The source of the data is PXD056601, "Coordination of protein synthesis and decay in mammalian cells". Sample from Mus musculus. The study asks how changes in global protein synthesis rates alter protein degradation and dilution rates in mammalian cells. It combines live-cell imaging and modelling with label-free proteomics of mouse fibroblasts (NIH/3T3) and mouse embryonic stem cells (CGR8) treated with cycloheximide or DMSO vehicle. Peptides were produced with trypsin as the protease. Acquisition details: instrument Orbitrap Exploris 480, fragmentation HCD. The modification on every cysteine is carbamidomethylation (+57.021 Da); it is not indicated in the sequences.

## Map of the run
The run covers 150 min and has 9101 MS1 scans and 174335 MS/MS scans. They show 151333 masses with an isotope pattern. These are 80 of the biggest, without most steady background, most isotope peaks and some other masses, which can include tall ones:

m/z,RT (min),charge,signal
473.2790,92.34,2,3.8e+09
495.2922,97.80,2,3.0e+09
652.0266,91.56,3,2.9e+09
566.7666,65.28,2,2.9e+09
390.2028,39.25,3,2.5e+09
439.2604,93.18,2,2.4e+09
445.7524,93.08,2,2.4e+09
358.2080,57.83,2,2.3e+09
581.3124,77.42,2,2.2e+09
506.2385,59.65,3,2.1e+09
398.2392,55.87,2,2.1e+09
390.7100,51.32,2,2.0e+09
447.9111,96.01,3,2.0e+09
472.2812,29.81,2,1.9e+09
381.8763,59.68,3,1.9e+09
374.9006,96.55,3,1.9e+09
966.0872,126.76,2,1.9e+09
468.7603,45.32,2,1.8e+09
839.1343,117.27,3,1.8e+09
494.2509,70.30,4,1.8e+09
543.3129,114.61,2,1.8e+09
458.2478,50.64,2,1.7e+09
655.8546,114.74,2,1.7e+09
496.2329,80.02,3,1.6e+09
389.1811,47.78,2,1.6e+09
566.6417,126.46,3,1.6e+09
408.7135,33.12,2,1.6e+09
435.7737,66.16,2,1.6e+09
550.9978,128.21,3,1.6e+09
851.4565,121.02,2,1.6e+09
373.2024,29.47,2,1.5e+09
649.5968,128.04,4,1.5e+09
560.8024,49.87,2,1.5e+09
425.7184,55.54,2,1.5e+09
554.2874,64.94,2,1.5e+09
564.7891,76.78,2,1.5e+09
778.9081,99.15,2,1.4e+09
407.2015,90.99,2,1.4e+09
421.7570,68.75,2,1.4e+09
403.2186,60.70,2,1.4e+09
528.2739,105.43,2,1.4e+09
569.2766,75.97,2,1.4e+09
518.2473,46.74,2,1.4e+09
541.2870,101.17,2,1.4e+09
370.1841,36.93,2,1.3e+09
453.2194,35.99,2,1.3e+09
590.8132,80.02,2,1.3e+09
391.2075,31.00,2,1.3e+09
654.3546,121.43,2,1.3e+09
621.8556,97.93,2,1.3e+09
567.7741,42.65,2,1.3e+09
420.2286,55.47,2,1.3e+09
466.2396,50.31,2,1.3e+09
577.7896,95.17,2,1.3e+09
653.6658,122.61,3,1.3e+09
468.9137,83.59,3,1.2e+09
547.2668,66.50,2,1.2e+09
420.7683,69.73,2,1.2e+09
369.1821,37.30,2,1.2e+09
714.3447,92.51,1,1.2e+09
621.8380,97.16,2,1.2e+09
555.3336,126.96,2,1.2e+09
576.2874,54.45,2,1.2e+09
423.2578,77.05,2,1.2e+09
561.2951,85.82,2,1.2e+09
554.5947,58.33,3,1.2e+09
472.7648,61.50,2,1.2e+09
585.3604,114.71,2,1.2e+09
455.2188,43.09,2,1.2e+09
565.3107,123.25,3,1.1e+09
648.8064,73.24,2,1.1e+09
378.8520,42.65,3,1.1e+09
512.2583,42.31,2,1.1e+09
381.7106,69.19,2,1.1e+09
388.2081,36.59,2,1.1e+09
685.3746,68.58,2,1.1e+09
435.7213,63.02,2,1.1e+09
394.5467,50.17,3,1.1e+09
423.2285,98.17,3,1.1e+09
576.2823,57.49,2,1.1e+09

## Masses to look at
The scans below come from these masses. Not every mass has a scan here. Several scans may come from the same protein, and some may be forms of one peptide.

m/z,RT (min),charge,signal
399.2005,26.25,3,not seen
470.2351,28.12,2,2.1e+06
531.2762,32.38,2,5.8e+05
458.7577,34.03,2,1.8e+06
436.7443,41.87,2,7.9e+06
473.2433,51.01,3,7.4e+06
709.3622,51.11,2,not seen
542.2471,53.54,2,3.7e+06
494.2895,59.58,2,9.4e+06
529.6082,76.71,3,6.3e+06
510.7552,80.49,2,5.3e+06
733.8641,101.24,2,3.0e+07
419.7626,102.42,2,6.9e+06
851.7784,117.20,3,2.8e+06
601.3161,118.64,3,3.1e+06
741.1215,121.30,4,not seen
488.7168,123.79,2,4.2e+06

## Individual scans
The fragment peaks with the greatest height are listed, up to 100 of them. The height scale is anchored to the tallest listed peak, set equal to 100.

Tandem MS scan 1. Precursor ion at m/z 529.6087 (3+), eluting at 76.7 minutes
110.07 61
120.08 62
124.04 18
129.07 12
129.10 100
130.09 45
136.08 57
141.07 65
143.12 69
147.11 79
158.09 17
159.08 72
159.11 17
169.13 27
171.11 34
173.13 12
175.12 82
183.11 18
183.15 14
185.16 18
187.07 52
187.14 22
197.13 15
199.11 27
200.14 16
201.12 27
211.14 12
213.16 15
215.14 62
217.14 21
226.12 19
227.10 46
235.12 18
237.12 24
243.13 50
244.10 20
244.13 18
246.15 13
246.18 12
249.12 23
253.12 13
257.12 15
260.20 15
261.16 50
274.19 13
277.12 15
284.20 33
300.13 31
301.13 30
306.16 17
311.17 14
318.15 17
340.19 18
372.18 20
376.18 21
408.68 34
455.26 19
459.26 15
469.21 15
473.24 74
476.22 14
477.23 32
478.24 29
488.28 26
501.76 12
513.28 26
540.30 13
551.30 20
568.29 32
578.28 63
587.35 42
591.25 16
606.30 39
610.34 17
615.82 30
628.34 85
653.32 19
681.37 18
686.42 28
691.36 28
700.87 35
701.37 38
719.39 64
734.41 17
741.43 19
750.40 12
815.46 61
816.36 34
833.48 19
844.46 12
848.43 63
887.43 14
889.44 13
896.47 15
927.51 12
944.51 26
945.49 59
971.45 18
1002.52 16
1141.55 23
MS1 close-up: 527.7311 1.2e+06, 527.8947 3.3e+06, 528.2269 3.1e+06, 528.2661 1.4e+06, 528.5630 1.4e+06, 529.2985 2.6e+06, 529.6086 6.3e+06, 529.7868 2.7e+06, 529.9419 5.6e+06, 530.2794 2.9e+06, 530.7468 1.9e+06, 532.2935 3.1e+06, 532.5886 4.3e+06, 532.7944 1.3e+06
Peptide call: APHYVLSQLTTDNK (prob. 99%)
From: Nuclear factor of activated T-cells 5 (Nfat5, Q9WV30)
Matched peaks:
110.07 Imm-H
129.10 y1-H2O
130.09 y1-NH3
136.08 Imm-Y
147.11 y1
235.12 b4++
244.13 y2-NH3
261.16 y2
306.16 b3
376.18 y3
469.21 b4
477.23 y4
501.76 y9-NH3++
513.28 internal HYVL
540.30 a5
551.30 y10-NH3++
568.29 b5
578.28 y5
610.34 internal PHYVL
681.37 b6
691.36 y6
750.40 b7-H2O
896.47 b8
1002.52 y9-NH3
Probable co-eluting peptide: IPEIQATMR [z=2] - y1 175.12, b2 211.14, y4 478.24, y5 606.30, y6 719.39, y7 848.43

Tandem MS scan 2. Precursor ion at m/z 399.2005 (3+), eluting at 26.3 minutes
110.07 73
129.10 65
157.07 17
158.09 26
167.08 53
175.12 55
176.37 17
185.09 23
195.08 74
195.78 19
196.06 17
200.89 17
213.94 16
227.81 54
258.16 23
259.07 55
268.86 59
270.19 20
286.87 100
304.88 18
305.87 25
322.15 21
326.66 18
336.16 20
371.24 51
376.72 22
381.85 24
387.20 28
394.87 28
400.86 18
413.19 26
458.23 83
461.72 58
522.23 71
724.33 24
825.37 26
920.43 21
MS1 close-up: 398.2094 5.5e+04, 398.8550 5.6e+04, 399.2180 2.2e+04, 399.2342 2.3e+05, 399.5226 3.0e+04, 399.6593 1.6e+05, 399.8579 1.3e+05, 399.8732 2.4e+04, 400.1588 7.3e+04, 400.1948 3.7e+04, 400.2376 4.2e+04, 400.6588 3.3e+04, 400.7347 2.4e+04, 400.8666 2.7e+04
Peptide call: no confident match

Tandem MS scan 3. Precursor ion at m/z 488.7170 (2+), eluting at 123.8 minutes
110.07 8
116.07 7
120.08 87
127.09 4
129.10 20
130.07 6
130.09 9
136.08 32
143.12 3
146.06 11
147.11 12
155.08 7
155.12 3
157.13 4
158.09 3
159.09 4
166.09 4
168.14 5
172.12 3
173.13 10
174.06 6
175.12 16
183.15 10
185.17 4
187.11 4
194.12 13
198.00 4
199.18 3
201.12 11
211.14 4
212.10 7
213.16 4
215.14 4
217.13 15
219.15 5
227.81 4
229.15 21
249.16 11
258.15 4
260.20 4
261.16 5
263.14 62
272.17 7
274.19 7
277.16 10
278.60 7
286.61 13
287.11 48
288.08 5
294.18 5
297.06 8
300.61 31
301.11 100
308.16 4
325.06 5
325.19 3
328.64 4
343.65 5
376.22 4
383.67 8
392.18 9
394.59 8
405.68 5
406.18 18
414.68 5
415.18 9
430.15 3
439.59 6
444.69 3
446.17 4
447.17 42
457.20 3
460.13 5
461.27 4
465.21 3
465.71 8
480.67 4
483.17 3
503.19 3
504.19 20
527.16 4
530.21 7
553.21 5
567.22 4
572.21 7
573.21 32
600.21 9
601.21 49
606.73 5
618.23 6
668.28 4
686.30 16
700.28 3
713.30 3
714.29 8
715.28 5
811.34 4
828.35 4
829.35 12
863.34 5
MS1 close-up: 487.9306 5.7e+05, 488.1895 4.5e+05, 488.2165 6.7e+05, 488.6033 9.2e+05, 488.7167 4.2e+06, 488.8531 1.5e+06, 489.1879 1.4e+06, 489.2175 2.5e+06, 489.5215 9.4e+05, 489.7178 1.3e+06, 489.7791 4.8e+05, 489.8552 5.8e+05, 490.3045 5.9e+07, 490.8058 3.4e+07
Peptide call: LDDAN[Deamidated]DAGGK (prob. 30%); or something else (prob. 70%)
From: DNA topoisomerase 2-beta (Top2b, Q64511), if the peptide is right
Matched peaks:
129.10 y1-H2O
130.09 y1-NH3
147.11 y1
187.11 y2-NH3
201.12 a2
261.16 y3
415.18 b4
530.21 b5
863.34 y9

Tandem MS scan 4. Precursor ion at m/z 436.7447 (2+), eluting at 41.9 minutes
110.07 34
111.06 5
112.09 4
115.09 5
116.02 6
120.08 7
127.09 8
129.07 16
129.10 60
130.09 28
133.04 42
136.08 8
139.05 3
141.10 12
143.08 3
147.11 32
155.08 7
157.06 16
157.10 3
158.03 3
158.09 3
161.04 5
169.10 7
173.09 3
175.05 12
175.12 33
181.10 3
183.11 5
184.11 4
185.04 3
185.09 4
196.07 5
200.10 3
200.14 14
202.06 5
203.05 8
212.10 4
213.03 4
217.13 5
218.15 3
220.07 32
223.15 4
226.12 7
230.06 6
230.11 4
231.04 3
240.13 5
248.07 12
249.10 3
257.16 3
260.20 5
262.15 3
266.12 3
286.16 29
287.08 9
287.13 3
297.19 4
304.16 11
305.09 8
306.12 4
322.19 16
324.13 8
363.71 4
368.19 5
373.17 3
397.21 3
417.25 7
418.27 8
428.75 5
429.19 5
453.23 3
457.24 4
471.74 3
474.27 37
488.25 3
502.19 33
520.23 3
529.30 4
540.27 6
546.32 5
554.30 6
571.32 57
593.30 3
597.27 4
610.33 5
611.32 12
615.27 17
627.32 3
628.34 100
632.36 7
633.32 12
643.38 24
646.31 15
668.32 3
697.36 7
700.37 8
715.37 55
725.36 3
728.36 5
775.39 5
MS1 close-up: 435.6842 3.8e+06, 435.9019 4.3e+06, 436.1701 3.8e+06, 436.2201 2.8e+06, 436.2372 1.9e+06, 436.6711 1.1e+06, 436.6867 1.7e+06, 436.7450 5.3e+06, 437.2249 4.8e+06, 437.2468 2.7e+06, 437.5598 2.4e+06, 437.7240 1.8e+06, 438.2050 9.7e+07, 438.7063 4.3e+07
Peptide call: GATPQTGLK (prob. 90%)
From: Probable U3 small nucleolar RNA-associated protein 11 (Utp11, Q9CZJ1)
Matched peaks:
111.06 b2-H2O
129.07 b2
129.10 y1-H2O
130.09 y1-NH3
147.11 y1
212.10 b3-H2O
230.11 b3
260.20 y2
322.19 y6++
363.71 y7-H2O++
418.27 y4
529.30 y5-NH3
546.32 y5
643.38 y6

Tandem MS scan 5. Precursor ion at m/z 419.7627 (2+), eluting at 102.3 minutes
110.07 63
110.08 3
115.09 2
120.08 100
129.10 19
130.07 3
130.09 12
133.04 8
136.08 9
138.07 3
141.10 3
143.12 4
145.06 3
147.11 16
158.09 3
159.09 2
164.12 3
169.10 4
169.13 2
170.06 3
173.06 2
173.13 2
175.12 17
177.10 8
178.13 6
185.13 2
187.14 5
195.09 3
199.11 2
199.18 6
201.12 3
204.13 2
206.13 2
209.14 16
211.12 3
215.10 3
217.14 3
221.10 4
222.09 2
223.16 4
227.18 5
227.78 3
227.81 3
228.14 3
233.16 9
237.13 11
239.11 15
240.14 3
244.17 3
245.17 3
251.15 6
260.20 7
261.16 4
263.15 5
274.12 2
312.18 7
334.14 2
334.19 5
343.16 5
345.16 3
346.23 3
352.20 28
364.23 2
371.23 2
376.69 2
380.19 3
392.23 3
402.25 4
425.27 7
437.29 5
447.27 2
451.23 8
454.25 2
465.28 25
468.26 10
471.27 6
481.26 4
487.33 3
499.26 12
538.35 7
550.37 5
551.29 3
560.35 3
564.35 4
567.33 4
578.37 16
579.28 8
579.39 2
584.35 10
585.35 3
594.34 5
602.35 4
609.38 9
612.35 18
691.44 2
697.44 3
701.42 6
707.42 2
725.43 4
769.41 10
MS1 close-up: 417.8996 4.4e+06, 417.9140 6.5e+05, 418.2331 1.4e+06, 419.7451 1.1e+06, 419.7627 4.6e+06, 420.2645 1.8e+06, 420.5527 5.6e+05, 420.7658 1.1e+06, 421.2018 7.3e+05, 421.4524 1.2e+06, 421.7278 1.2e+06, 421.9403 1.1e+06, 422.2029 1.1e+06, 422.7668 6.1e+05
Peptide call: LIFLHPV (prob. 60%); or something else (prob. 40%)
From: Outer dense fiber of sperm tails 2-like (Odf2l, A0A0G2JF51), if the peptide is right
Matched peaks:
110.07 Imm-H
120.08 Imm-F
199.18 a2
227.18 b2
334.19 y3-H2O
352.20 y3
447.27 y4-H2O
465.28 y4
487.33 b4
612.35 y5
725.43 y6

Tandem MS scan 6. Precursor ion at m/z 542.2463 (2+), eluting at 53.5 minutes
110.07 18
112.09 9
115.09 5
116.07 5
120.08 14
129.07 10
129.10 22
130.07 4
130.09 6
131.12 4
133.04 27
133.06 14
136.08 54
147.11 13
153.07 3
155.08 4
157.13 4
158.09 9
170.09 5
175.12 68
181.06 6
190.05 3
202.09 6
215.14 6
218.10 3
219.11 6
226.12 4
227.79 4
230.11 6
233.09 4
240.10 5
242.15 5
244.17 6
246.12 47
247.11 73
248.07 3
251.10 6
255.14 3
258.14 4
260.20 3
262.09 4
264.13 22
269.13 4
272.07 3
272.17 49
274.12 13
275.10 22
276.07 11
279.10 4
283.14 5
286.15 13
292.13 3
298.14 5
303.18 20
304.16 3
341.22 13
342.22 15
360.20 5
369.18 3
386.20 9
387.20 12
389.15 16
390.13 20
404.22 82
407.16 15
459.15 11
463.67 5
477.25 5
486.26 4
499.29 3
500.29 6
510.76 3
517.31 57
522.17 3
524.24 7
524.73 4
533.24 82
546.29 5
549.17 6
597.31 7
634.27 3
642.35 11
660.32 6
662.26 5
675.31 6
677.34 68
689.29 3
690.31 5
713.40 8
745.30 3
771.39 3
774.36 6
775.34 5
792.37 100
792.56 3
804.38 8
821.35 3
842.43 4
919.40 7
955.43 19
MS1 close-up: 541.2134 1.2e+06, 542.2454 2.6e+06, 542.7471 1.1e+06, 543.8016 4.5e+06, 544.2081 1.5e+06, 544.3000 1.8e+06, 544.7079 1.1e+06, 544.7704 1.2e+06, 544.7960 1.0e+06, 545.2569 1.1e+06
Peptide call: QYDCLTQR (prob. 99%)
From: Probable U3 small nucleolar RNA-associated protein 11 (Utp11, Q9CZJ1)
Matched peaks:
112.09 Imm-R-NH3
133.04 Imm-C(cam)
136.08 Imm-Y
158.09 y1-NH3
175.12 y1
215.14 internal LT
230.11 internal TQ
248.07 internal DC-CO
251.10 internal YD-CO
264.13 a2
274.12 b2-H2O
275.10 b2-NH3
276.07 internal DC
279.10 internal YD
286.15 y2-NH3
292.13 b2
303.18 y2
387.20 y3-NH3
389.15 b3-H2O
390.13 b3-NH3
404.22 y3
407.16 b3
499.29 y4-H2O
500.29 y4-NH3
517.31 y4
533.24 p-H2O++
549.17 b4-H2O
660.32 y5-NH3
662.26 b5-H2O
677.34 y5
774.36 y6-H2O
775.34 y6-NH3
792.37 y6
955.43 y7

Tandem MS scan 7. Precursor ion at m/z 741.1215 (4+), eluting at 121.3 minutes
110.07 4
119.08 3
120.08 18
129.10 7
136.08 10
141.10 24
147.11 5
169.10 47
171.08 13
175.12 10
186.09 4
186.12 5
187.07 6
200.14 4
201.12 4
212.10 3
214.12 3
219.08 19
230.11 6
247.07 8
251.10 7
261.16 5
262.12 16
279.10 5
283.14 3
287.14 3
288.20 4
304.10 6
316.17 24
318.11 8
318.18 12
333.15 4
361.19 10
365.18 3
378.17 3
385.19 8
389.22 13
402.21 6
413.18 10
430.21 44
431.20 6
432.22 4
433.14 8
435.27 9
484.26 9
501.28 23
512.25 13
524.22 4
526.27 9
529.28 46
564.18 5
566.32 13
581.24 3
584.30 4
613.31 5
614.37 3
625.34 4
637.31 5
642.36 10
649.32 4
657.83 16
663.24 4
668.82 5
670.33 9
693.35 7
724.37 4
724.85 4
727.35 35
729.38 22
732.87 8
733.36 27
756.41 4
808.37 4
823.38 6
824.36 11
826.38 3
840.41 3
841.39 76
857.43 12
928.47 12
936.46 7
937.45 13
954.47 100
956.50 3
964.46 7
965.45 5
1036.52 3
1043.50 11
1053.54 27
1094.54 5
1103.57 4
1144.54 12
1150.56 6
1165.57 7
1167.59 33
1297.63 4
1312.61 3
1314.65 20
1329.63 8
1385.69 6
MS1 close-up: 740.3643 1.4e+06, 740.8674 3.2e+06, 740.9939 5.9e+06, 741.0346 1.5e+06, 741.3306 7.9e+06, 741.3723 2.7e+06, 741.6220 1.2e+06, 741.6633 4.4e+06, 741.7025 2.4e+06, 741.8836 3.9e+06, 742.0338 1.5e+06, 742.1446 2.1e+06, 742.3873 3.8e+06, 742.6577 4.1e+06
Peptide call: no confident match
Some peaks fit a peptide that may have been co-isolated: DMGEMVTQGQTDAQYMFLR [z=3] - y1 175.12, b2 247.07, y2 288.20, b3 304.10, b4 433.14, y3 435.27, b5 564.18, y4 566.32, y5 729.38, y6 857.43, y7 928.47, y8 1043.50, y9 1144.54, y11 1329.63

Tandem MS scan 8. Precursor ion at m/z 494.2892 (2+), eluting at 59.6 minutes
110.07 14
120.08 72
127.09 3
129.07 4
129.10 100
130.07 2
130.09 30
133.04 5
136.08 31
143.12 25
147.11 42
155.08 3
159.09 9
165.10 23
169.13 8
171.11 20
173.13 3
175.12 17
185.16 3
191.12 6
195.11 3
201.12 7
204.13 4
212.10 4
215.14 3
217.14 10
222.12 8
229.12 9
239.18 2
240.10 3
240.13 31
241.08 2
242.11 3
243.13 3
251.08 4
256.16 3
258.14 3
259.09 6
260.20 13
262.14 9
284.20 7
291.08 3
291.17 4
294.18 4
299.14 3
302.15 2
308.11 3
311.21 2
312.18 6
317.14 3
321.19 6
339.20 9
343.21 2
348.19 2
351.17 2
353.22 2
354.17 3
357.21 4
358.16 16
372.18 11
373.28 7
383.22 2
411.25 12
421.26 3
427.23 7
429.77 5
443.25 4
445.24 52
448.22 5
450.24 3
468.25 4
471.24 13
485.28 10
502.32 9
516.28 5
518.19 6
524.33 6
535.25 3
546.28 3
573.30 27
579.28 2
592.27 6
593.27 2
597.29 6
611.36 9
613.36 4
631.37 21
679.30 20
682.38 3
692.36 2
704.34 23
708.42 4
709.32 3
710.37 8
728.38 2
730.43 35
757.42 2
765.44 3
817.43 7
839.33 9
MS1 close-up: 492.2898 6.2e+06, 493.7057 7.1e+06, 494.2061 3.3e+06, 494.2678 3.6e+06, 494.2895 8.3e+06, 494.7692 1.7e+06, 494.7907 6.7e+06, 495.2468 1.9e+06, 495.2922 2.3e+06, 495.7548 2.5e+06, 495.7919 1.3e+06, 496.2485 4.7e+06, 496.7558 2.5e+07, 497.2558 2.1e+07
Peptide call: EKVEELIK (prob. 99%)
From: DNA topoisomerase 2-beta (Top2b, Q64511)
Matched peaks:
129.10 y1-H2O
130.09 y1-NH3
147.11 y1
240.13 b2-H2O
258.14 b2
260.20 y2
339.20 b3-H2O
354.17 internal EEL-H2O
357.21 b3
358.16 internal VEE
372.18 internal EEL
373.28 y3
421.26 y7-NH3++
429.77 y7++
468.25 b4-H2O
471.24 internal VEEL
485.28 p-H2O++
502.32 y4
597.29 b5-H2O
613.36 y5-H2O
631.37 y5
710.37 b6-H2O
728.38 b6
730.43 y6
Probable co-eluting peptide: AVIMGAPGSGK [z=2] - b2 171.11, y2 204.13, b3 284.20, y3 291.17, y4 348.19, y5 445.24, y6 516.28, y7 573.30, y8 704.34, y9 817.43

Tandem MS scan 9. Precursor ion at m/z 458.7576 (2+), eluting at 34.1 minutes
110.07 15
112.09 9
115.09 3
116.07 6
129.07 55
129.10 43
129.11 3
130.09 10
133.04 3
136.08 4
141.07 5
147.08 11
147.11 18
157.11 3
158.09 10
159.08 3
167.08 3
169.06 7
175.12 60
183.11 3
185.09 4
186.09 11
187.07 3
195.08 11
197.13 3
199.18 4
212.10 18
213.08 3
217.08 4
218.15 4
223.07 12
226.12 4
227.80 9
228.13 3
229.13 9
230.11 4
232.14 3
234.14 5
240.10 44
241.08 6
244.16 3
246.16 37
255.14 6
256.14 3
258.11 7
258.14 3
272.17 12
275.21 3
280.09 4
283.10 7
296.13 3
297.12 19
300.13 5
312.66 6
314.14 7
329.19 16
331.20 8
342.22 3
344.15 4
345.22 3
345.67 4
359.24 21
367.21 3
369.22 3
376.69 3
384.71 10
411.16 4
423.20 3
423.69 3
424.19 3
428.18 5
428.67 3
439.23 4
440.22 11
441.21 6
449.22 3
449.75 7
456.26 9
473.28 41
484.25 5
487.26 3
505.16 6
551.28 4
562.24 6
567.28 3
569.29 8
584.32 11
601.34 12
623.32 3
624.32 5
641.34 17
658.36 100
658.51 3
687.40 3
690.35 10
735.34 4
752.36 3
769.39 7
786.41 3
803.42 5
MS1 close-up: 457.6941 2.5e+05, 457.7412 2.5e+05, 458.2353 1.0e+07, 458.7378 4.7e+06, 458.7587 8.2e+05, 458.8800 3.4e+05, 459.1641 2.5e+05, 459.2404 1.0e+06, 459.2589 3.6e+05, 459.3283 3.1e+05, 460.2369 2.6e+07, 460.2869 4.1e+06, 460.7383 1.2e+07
Peptide call: QTDKLPSK (prob. 90%)
From: DNA topoisomerase 2-beta (Top2b, Q64511)
Matched peaks:
129.10 y1-H2O
130.09 y1-NH3
147.11 y1
212.10 b2-H2O
213.08 b2-NH3
230.11 b2
234.14 y2
331.20 y3
449.75 p-H2O++
569.29 b5-NH3
687.40 y6

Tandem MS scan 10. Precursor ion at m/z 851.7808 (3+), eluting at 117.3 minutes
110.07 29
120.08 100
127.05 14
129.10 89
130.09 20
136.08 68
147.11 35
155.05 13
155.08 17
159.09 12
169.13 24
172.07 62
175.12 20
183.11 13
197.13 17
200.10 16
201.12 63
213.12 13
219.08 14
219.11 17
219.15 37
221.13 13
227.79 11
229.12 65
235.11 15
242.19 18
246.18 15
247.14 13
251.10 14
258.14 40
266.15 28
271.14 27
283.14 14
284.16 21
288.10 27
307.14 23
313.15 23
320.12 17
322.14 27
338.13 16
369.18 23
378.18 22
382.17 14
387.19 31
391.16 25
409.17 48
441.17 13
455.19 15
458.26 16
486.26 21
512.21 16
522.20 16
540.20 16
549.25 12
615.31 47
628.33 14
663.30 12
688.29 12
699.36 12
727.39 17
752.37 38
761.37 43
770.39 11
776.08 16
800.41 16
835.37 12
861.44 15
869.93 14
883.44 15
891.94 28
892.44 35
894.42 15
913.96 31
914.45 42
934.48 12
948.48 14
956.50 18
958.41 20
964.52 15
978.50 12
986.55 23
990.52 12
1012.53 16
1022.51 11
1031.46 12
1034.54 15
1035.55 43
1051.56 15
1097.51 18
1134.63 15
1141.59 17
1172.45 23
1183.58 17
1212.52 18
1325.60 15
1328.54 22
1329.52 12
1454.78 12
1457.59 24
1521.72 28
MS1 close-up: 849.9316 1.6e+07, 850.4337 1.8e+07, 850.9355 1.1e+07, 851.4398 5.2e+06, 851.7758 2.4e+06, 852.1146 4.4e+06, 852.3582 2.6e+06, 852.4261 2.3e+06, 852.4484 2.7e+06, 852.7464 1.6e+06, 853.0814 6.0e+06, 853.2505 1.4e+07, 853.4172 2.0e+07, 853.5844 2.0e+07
Peptide call: no confident match

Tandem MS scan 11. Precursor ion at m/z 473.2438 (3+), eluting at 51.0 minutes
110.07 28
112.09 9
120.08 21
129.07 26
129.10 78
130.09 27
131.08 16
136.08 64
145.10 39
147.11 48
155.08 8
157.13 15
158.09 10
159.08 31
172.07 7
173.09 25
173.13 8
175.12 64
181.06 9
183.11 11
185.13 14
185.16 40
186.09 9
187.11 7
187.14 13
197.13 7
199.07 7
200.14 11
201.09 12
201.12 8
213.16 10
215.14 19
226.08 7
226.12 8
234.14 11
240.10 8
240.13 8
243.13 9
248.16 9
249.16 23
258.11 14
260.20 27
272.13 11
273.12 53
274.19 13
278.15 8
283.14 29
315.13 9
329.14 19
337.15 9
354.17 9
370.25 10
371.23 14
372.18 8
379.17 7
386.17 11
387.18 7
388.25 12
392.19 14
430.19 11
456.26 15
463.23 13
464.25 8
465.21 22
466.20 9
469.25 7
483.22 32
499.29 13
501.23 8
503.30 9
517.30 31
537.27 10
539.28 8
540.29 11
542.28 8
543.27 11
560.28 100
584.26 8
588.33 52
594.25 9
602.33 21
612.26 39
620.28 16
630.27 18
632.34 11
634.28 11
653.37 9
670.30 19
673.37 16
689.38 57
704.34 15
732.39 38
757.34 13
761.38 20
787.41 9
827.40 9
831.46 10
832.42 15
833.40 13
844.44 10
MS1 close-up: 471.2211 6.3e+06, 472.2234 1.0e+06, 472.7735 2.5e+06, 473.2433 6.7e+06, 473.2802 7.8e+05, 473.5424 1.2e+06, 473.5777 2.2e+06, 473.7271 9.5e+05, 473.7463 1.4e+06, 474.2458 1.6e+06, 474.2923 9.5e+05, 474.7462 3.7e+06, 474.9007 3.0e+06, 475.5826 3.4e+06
Peptide call: ENKEEVTAEQLK (prob. 99%)
From: Probable U3 small nucleolar RNA-associated protein 11 (Utp11, Q9CZJ1)
Matched peaks:
129.10 y1-H2O
130.09 y1-NH3
147.11 y1
226.08 b2-H2O
260.20 y2
329.14 internal AEQ
354.17 b3-H2O
370.25 y3-H2O
371.23 y3-NH3
387.18 internal KEE
388.25 y3
430.19 internal TAEQ
483.22 b4-H2O
499.29 y4-H2O
501.23 b4
517.30 y4
588.33 y5
612.26 b5-H2O
630.27 b5
689.38 y6

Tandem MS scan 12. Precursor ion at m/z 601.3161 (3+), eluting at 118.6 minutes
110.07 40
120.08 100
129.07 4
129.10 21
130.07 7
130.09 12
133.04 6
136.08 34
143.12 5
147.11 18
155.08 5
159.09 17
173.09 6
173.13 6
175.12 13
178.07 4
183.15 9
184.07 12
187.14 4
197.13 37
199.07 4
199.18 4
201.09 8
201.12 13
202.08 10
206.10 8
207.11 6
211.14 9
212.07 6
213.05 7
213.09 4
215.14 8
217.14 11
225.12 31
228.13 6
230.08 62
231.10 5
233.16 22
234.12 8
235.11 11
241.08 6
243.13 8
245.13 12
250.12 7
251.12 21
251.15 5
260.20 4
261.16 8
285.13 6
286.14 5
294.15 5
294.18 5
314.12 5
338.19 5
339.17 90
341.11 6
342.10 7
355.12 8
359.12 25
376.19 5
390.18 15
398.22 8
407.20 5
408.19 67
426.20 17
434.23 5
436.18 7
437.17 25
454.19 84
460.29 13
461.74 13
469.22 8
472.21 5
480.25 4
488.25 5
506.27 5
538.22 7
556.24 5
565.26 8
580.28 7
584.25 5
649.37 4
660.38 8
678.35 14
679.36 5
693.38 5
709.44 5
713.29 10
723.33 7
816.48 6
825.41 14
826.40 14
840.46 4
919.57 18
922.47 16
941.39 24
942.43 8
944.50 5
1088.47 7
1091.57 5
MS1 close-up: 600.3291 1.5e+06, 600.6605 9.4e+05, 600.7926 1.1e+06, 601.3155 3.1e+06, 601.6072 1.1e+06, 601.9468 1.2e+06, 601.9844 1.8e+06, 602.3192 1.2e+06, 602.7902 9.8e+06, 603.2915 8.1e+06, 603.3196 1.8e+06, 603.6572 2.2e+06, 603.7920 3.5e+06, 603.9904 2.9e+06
Peptide call: EALFHLFSLTHVMEK (prob. 90%)
From: Protein zyg-11 homolog B (Zyg11b, Q3UFS0)
Matched peaks:
110.07 Imm-H
120.08 Imm-F
129.10 y1-H2O
130.07 y2-NH3++
130.09 y1-NH3
147.11 y1
173.09 a2
201.09 b2
245.13 y4-NH3++
390.18 y3-NH3
407.20 y3
488.25 y4-H2O
506.27 y4
580.28 b5-H2O
693.38 b6-H2O
840.46 b7-H2O
944.50 y8
1091.57 y9

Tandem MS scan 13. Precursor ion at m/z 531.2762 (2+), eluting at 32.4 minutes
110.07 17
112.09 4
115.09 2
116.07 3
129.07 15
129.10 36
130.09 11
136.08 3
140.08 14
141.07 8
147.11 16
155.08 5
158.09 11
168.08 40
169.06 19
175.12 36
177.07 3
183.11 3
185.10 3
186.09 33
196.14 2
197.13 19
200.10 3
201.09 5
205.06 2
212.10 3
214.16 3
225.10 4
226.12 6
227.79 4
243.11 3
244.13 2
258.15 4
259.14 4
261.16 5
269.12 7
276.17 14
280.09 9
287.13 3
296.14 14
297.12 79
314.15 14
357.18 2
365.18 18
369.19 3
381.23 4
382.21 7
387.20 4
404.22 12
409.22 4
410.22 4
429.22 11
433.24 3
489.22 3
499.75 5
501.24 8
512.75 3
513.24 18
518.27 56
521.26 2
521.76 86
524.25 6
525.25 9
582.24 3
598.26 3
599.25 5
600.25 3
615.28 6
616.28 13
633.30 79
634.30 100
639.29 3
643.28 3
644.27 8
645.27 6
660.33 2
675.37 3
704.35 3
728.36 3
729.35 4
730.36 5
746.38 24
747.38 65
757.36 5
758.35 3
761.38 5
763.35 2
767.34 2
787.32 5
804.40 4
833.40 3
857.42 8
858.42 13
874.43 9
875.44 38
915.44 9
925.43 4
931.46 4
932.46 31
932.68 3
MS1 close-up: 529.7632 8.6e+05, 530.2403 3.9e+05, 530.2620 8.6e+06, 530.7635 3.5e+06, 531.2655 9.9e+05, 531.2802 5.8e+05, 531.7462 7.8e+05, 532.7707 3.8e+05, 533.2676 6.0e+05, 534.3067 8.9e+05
Peptide call: KEELETANK (prob. 90%)
From: DNA topoisomerase 2-beta (Top2b, Q64511)
Matched peaks:
129.10 y1-H2O
130.09 y1-NH3
147.11 y1
244.13 y2-NH3
258.15 b2
261.16 y2
433.24 y4
675.37 y6
730.36 b6
804.40 y7
915.44 b8

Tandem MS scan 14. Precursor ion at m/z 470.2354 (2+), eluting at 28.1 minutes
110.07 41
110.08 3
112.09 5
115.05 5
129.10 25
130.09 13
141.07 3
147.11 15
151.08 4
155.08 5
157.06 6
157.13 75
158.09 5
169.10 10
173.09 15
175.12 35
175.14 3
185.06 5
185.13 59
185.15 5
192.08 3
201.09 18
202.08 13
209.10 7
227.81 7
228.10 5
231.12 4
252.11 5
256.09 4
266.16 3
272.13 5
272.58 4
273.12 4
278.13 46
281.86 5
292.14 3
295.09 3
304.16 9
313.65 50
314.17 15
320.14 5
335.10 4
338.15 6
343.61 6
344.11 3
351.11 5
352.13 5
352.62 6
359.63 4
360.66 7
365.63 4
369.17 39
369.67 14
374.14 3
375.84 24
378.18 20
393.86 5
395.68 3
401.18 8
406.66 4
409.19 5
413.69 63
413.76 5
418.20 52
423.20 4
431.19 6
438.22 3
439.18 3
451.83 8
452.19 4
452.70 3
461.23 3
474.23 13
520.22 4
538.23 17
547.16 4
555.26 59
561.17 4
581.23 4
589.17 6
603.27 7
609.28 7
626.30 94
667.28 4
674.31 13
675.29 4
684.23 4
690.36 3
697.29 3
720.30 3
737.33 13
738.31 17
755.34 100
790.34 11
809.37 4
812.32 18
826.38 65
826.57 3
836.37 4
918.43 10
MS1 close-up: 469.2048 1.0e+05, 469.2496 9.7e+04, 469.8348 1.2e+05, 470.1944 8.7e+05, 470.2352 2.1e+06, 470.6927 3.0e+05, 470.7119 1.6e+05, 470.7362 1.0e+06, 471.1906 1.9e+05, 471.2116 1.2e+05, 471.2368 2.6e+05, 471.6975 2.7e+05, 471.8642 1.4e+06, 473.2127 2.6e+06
Peptide call: LAEAHNER (prob. 99%)
From: O-phosphoseryl-tRNA(Sec) selenium transferase (Sepsecs, Q6P6M7)
Matched peaks:
110.07 Imm-H
112.09 Imm-R-NH3
157.13 a2
158.09 y1-NH3
173.09 internal AE-CO
175.12 y1
185.13 b2
201.09 internal AE
209.10 internal AH
252.11 internal HN
272.13 internal AEA
278.13 y4++
304.16 y2
313.65 y5++
314.17 b3
320.14 internal EAH-H2O
338.15 internal EAH
369.17 y6-H2O++
378.18 y6++
401.18 y3-NH3
409.19 internal AEAH
413.69 y7++
418.20 y3
452.19 internal EAHN
461.23 p-H2O++
538.23 y4-NH3
555.26 y4
609.28 y5-NH3
626.30 y5
737.33 y6-H2O
738.31 y6-NH3
755.34 y6
826.38 y7

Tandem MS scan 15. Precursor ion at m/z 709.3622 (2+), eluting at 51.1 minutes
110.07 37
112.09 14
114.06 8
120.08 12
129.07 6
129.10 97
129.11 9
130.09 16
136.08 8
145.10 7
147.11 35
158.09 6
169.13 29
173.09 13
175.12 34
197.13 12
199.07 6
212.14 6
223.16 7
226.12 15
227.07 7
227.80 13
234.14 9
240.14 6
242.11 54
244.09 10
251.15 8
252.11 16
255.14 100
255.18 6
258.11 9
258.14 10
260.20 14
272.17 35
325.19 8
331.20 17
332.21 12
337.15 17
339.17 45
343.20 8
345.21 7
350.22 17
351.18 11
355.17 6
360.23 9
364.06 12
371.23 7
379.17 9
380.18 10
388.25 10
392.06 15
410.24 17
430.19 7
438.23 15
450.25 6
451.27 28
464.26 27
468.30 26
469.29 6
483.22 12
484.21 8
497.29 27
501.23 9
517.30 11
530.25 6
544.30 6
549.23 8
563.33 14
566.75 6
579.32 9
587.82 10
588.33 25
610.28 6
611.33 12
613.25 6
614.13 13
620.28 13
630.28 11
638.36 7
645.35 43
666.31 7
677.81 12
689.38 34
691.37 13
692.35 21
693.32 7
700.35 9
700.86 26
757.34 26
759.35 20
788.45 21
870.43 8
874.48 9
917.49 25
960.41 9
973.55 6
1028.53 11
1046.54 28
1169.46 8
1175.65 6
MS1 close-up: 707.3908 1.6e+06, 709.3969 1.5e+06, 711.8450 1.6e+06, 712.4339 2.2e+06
Same neutral mass as scan 11, at another charge and at about the same time. Shared peaks include that scan's b4, b5, y1, y2, y3, y4 and y6.
Peptide call: ENKEEVTAEQLK (prob. 99%)
From: Probable U3 small nucleolar RNA-associated protein 11 (Utp11, Q9CZJ1)
Matched peaks:
129.10 y1-H2O
130.09 y1-NH3
147.11 y1
227.07 b2-NH3
244.09 b2
260.20 y2
371.23 y3-NH3
388.25 y3
430.19 internal TAEQ
450.25 y8-H2O++
483.22 b4-H2O
501.23 b4
517.30 y4
587.82 y10++
613.25 b5-NH3
630.28 b5
689.38 y6
700.35 p-H2O++
700.86 p-NH3++
788.45 y7
917.49 y8
1028.53 y9-H2O
1046.54 y9

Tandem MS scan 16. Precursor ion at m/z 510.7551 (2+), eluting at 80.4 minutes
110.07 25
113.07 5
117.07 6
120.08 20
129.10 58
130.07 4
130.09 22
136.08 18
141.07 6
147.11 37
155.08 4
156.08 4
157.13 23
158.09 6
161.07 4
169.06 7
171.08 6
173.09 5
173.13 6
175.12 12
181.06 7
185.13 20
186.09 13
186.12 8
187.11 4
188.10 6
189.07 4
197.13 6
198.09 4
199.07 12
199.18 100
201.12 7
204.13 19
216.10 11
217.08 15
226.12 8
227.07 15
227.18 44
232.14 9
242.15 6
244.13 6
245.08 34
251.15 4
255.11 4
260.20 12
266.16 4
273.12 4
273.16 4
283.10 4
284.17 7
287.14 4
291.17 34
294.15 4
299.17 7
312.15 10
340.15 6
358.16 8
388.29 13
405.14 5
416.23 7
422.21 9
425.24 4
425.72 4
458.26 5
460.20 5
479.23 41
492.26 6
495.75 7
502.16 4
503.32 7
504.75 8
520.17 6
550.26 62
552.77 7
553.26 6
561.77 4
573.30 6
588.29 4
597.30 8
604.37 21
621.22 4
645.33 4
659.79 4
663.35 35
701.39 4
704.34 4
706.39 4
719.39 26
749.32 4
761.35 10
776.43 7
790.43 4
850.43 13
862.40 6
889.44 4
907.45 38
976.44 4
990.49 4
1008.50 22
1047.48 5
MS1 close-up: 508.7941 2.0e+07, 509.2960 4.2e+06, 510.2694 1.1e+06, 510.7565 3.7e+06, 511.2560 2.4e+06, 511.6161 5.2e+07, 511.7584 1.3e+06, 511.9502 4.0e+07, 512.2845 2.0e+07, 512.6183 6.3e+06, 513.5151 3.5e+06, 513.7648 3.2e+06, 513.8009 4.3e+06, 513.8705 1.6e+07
Peptide call: EDILAGMSGK (prob. 99%)
From: DNA topoisomerase 2-beta (Top2b, Q64511)
Matched peaks:
129.10 y1-H2O
130.09 y1-NH3
147.11 y1
186.12 y2-H2O
187.11 y2-NH3
204.13 y2
217.08 a2
227.07 b2-H2O
242.15 internal LAG
245.08 b2
273.16 y3-H2O
291.17 y3
340.15 b3-H2O
358.16 b3
422.21 y4
479.23 y5
550.26 y6
645.33 y7-H2O
663.35 y7
776.43 y8

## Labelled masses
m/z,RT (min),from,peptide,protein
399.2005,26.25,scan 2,not assigned,-
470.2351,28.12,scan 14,LAEAHNER,Sepsecs
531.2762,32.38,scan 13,KEELETANK,Top2b
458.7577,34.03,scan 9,QTDKLPSK,Top2b
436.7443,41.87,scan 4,GATPQTGLK,Utp11
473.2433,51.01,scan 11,ENKEEVTAEQLK,Utp11
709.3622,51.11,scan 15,ENKEEVTAEQLK,Utp11
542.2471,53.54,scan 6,QYDCLTQR,Utp11
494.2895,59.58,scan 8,EKVEELIK,Top2b
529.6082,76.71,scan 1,APHYVLSQLTTDNK,Nfat5
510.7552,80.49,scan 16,EDILAGMSGK,Top2b
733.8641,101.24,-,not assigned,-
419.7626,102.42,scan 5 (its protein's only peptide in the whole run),LIFLHPV (uncertain),"Odf2l, if the peptide is right (rests on one peptide)"
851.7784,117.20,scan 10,not assigned,-
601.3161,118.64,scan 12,EALFHLFSLTHVMEK,Zyg11b
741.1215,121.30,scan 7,not assigned,-
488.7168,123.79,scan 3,LDDAN[Deamidated]DAGGK (only a guess),"Top2b, if the peptide is right"

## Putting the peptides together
- Scans 4, 6, 11 and 15: 3 peptides of Probable U3 small nucleolar RNA-associated protein 11 (Utp11, Q9CZJ1). These scans cover residues 84-95, 181-189 and 198-205 of its 253 residues.
- Scans 8, 9, 13 and 16: 4 peptides of DNA topoisomerase 2-beta (Top2b, Q64511). These scans cover residues 22-30, 1145-1152, 1193-1202 and 1470-1477 of its 1612 residues. Scan 3 may belong here too.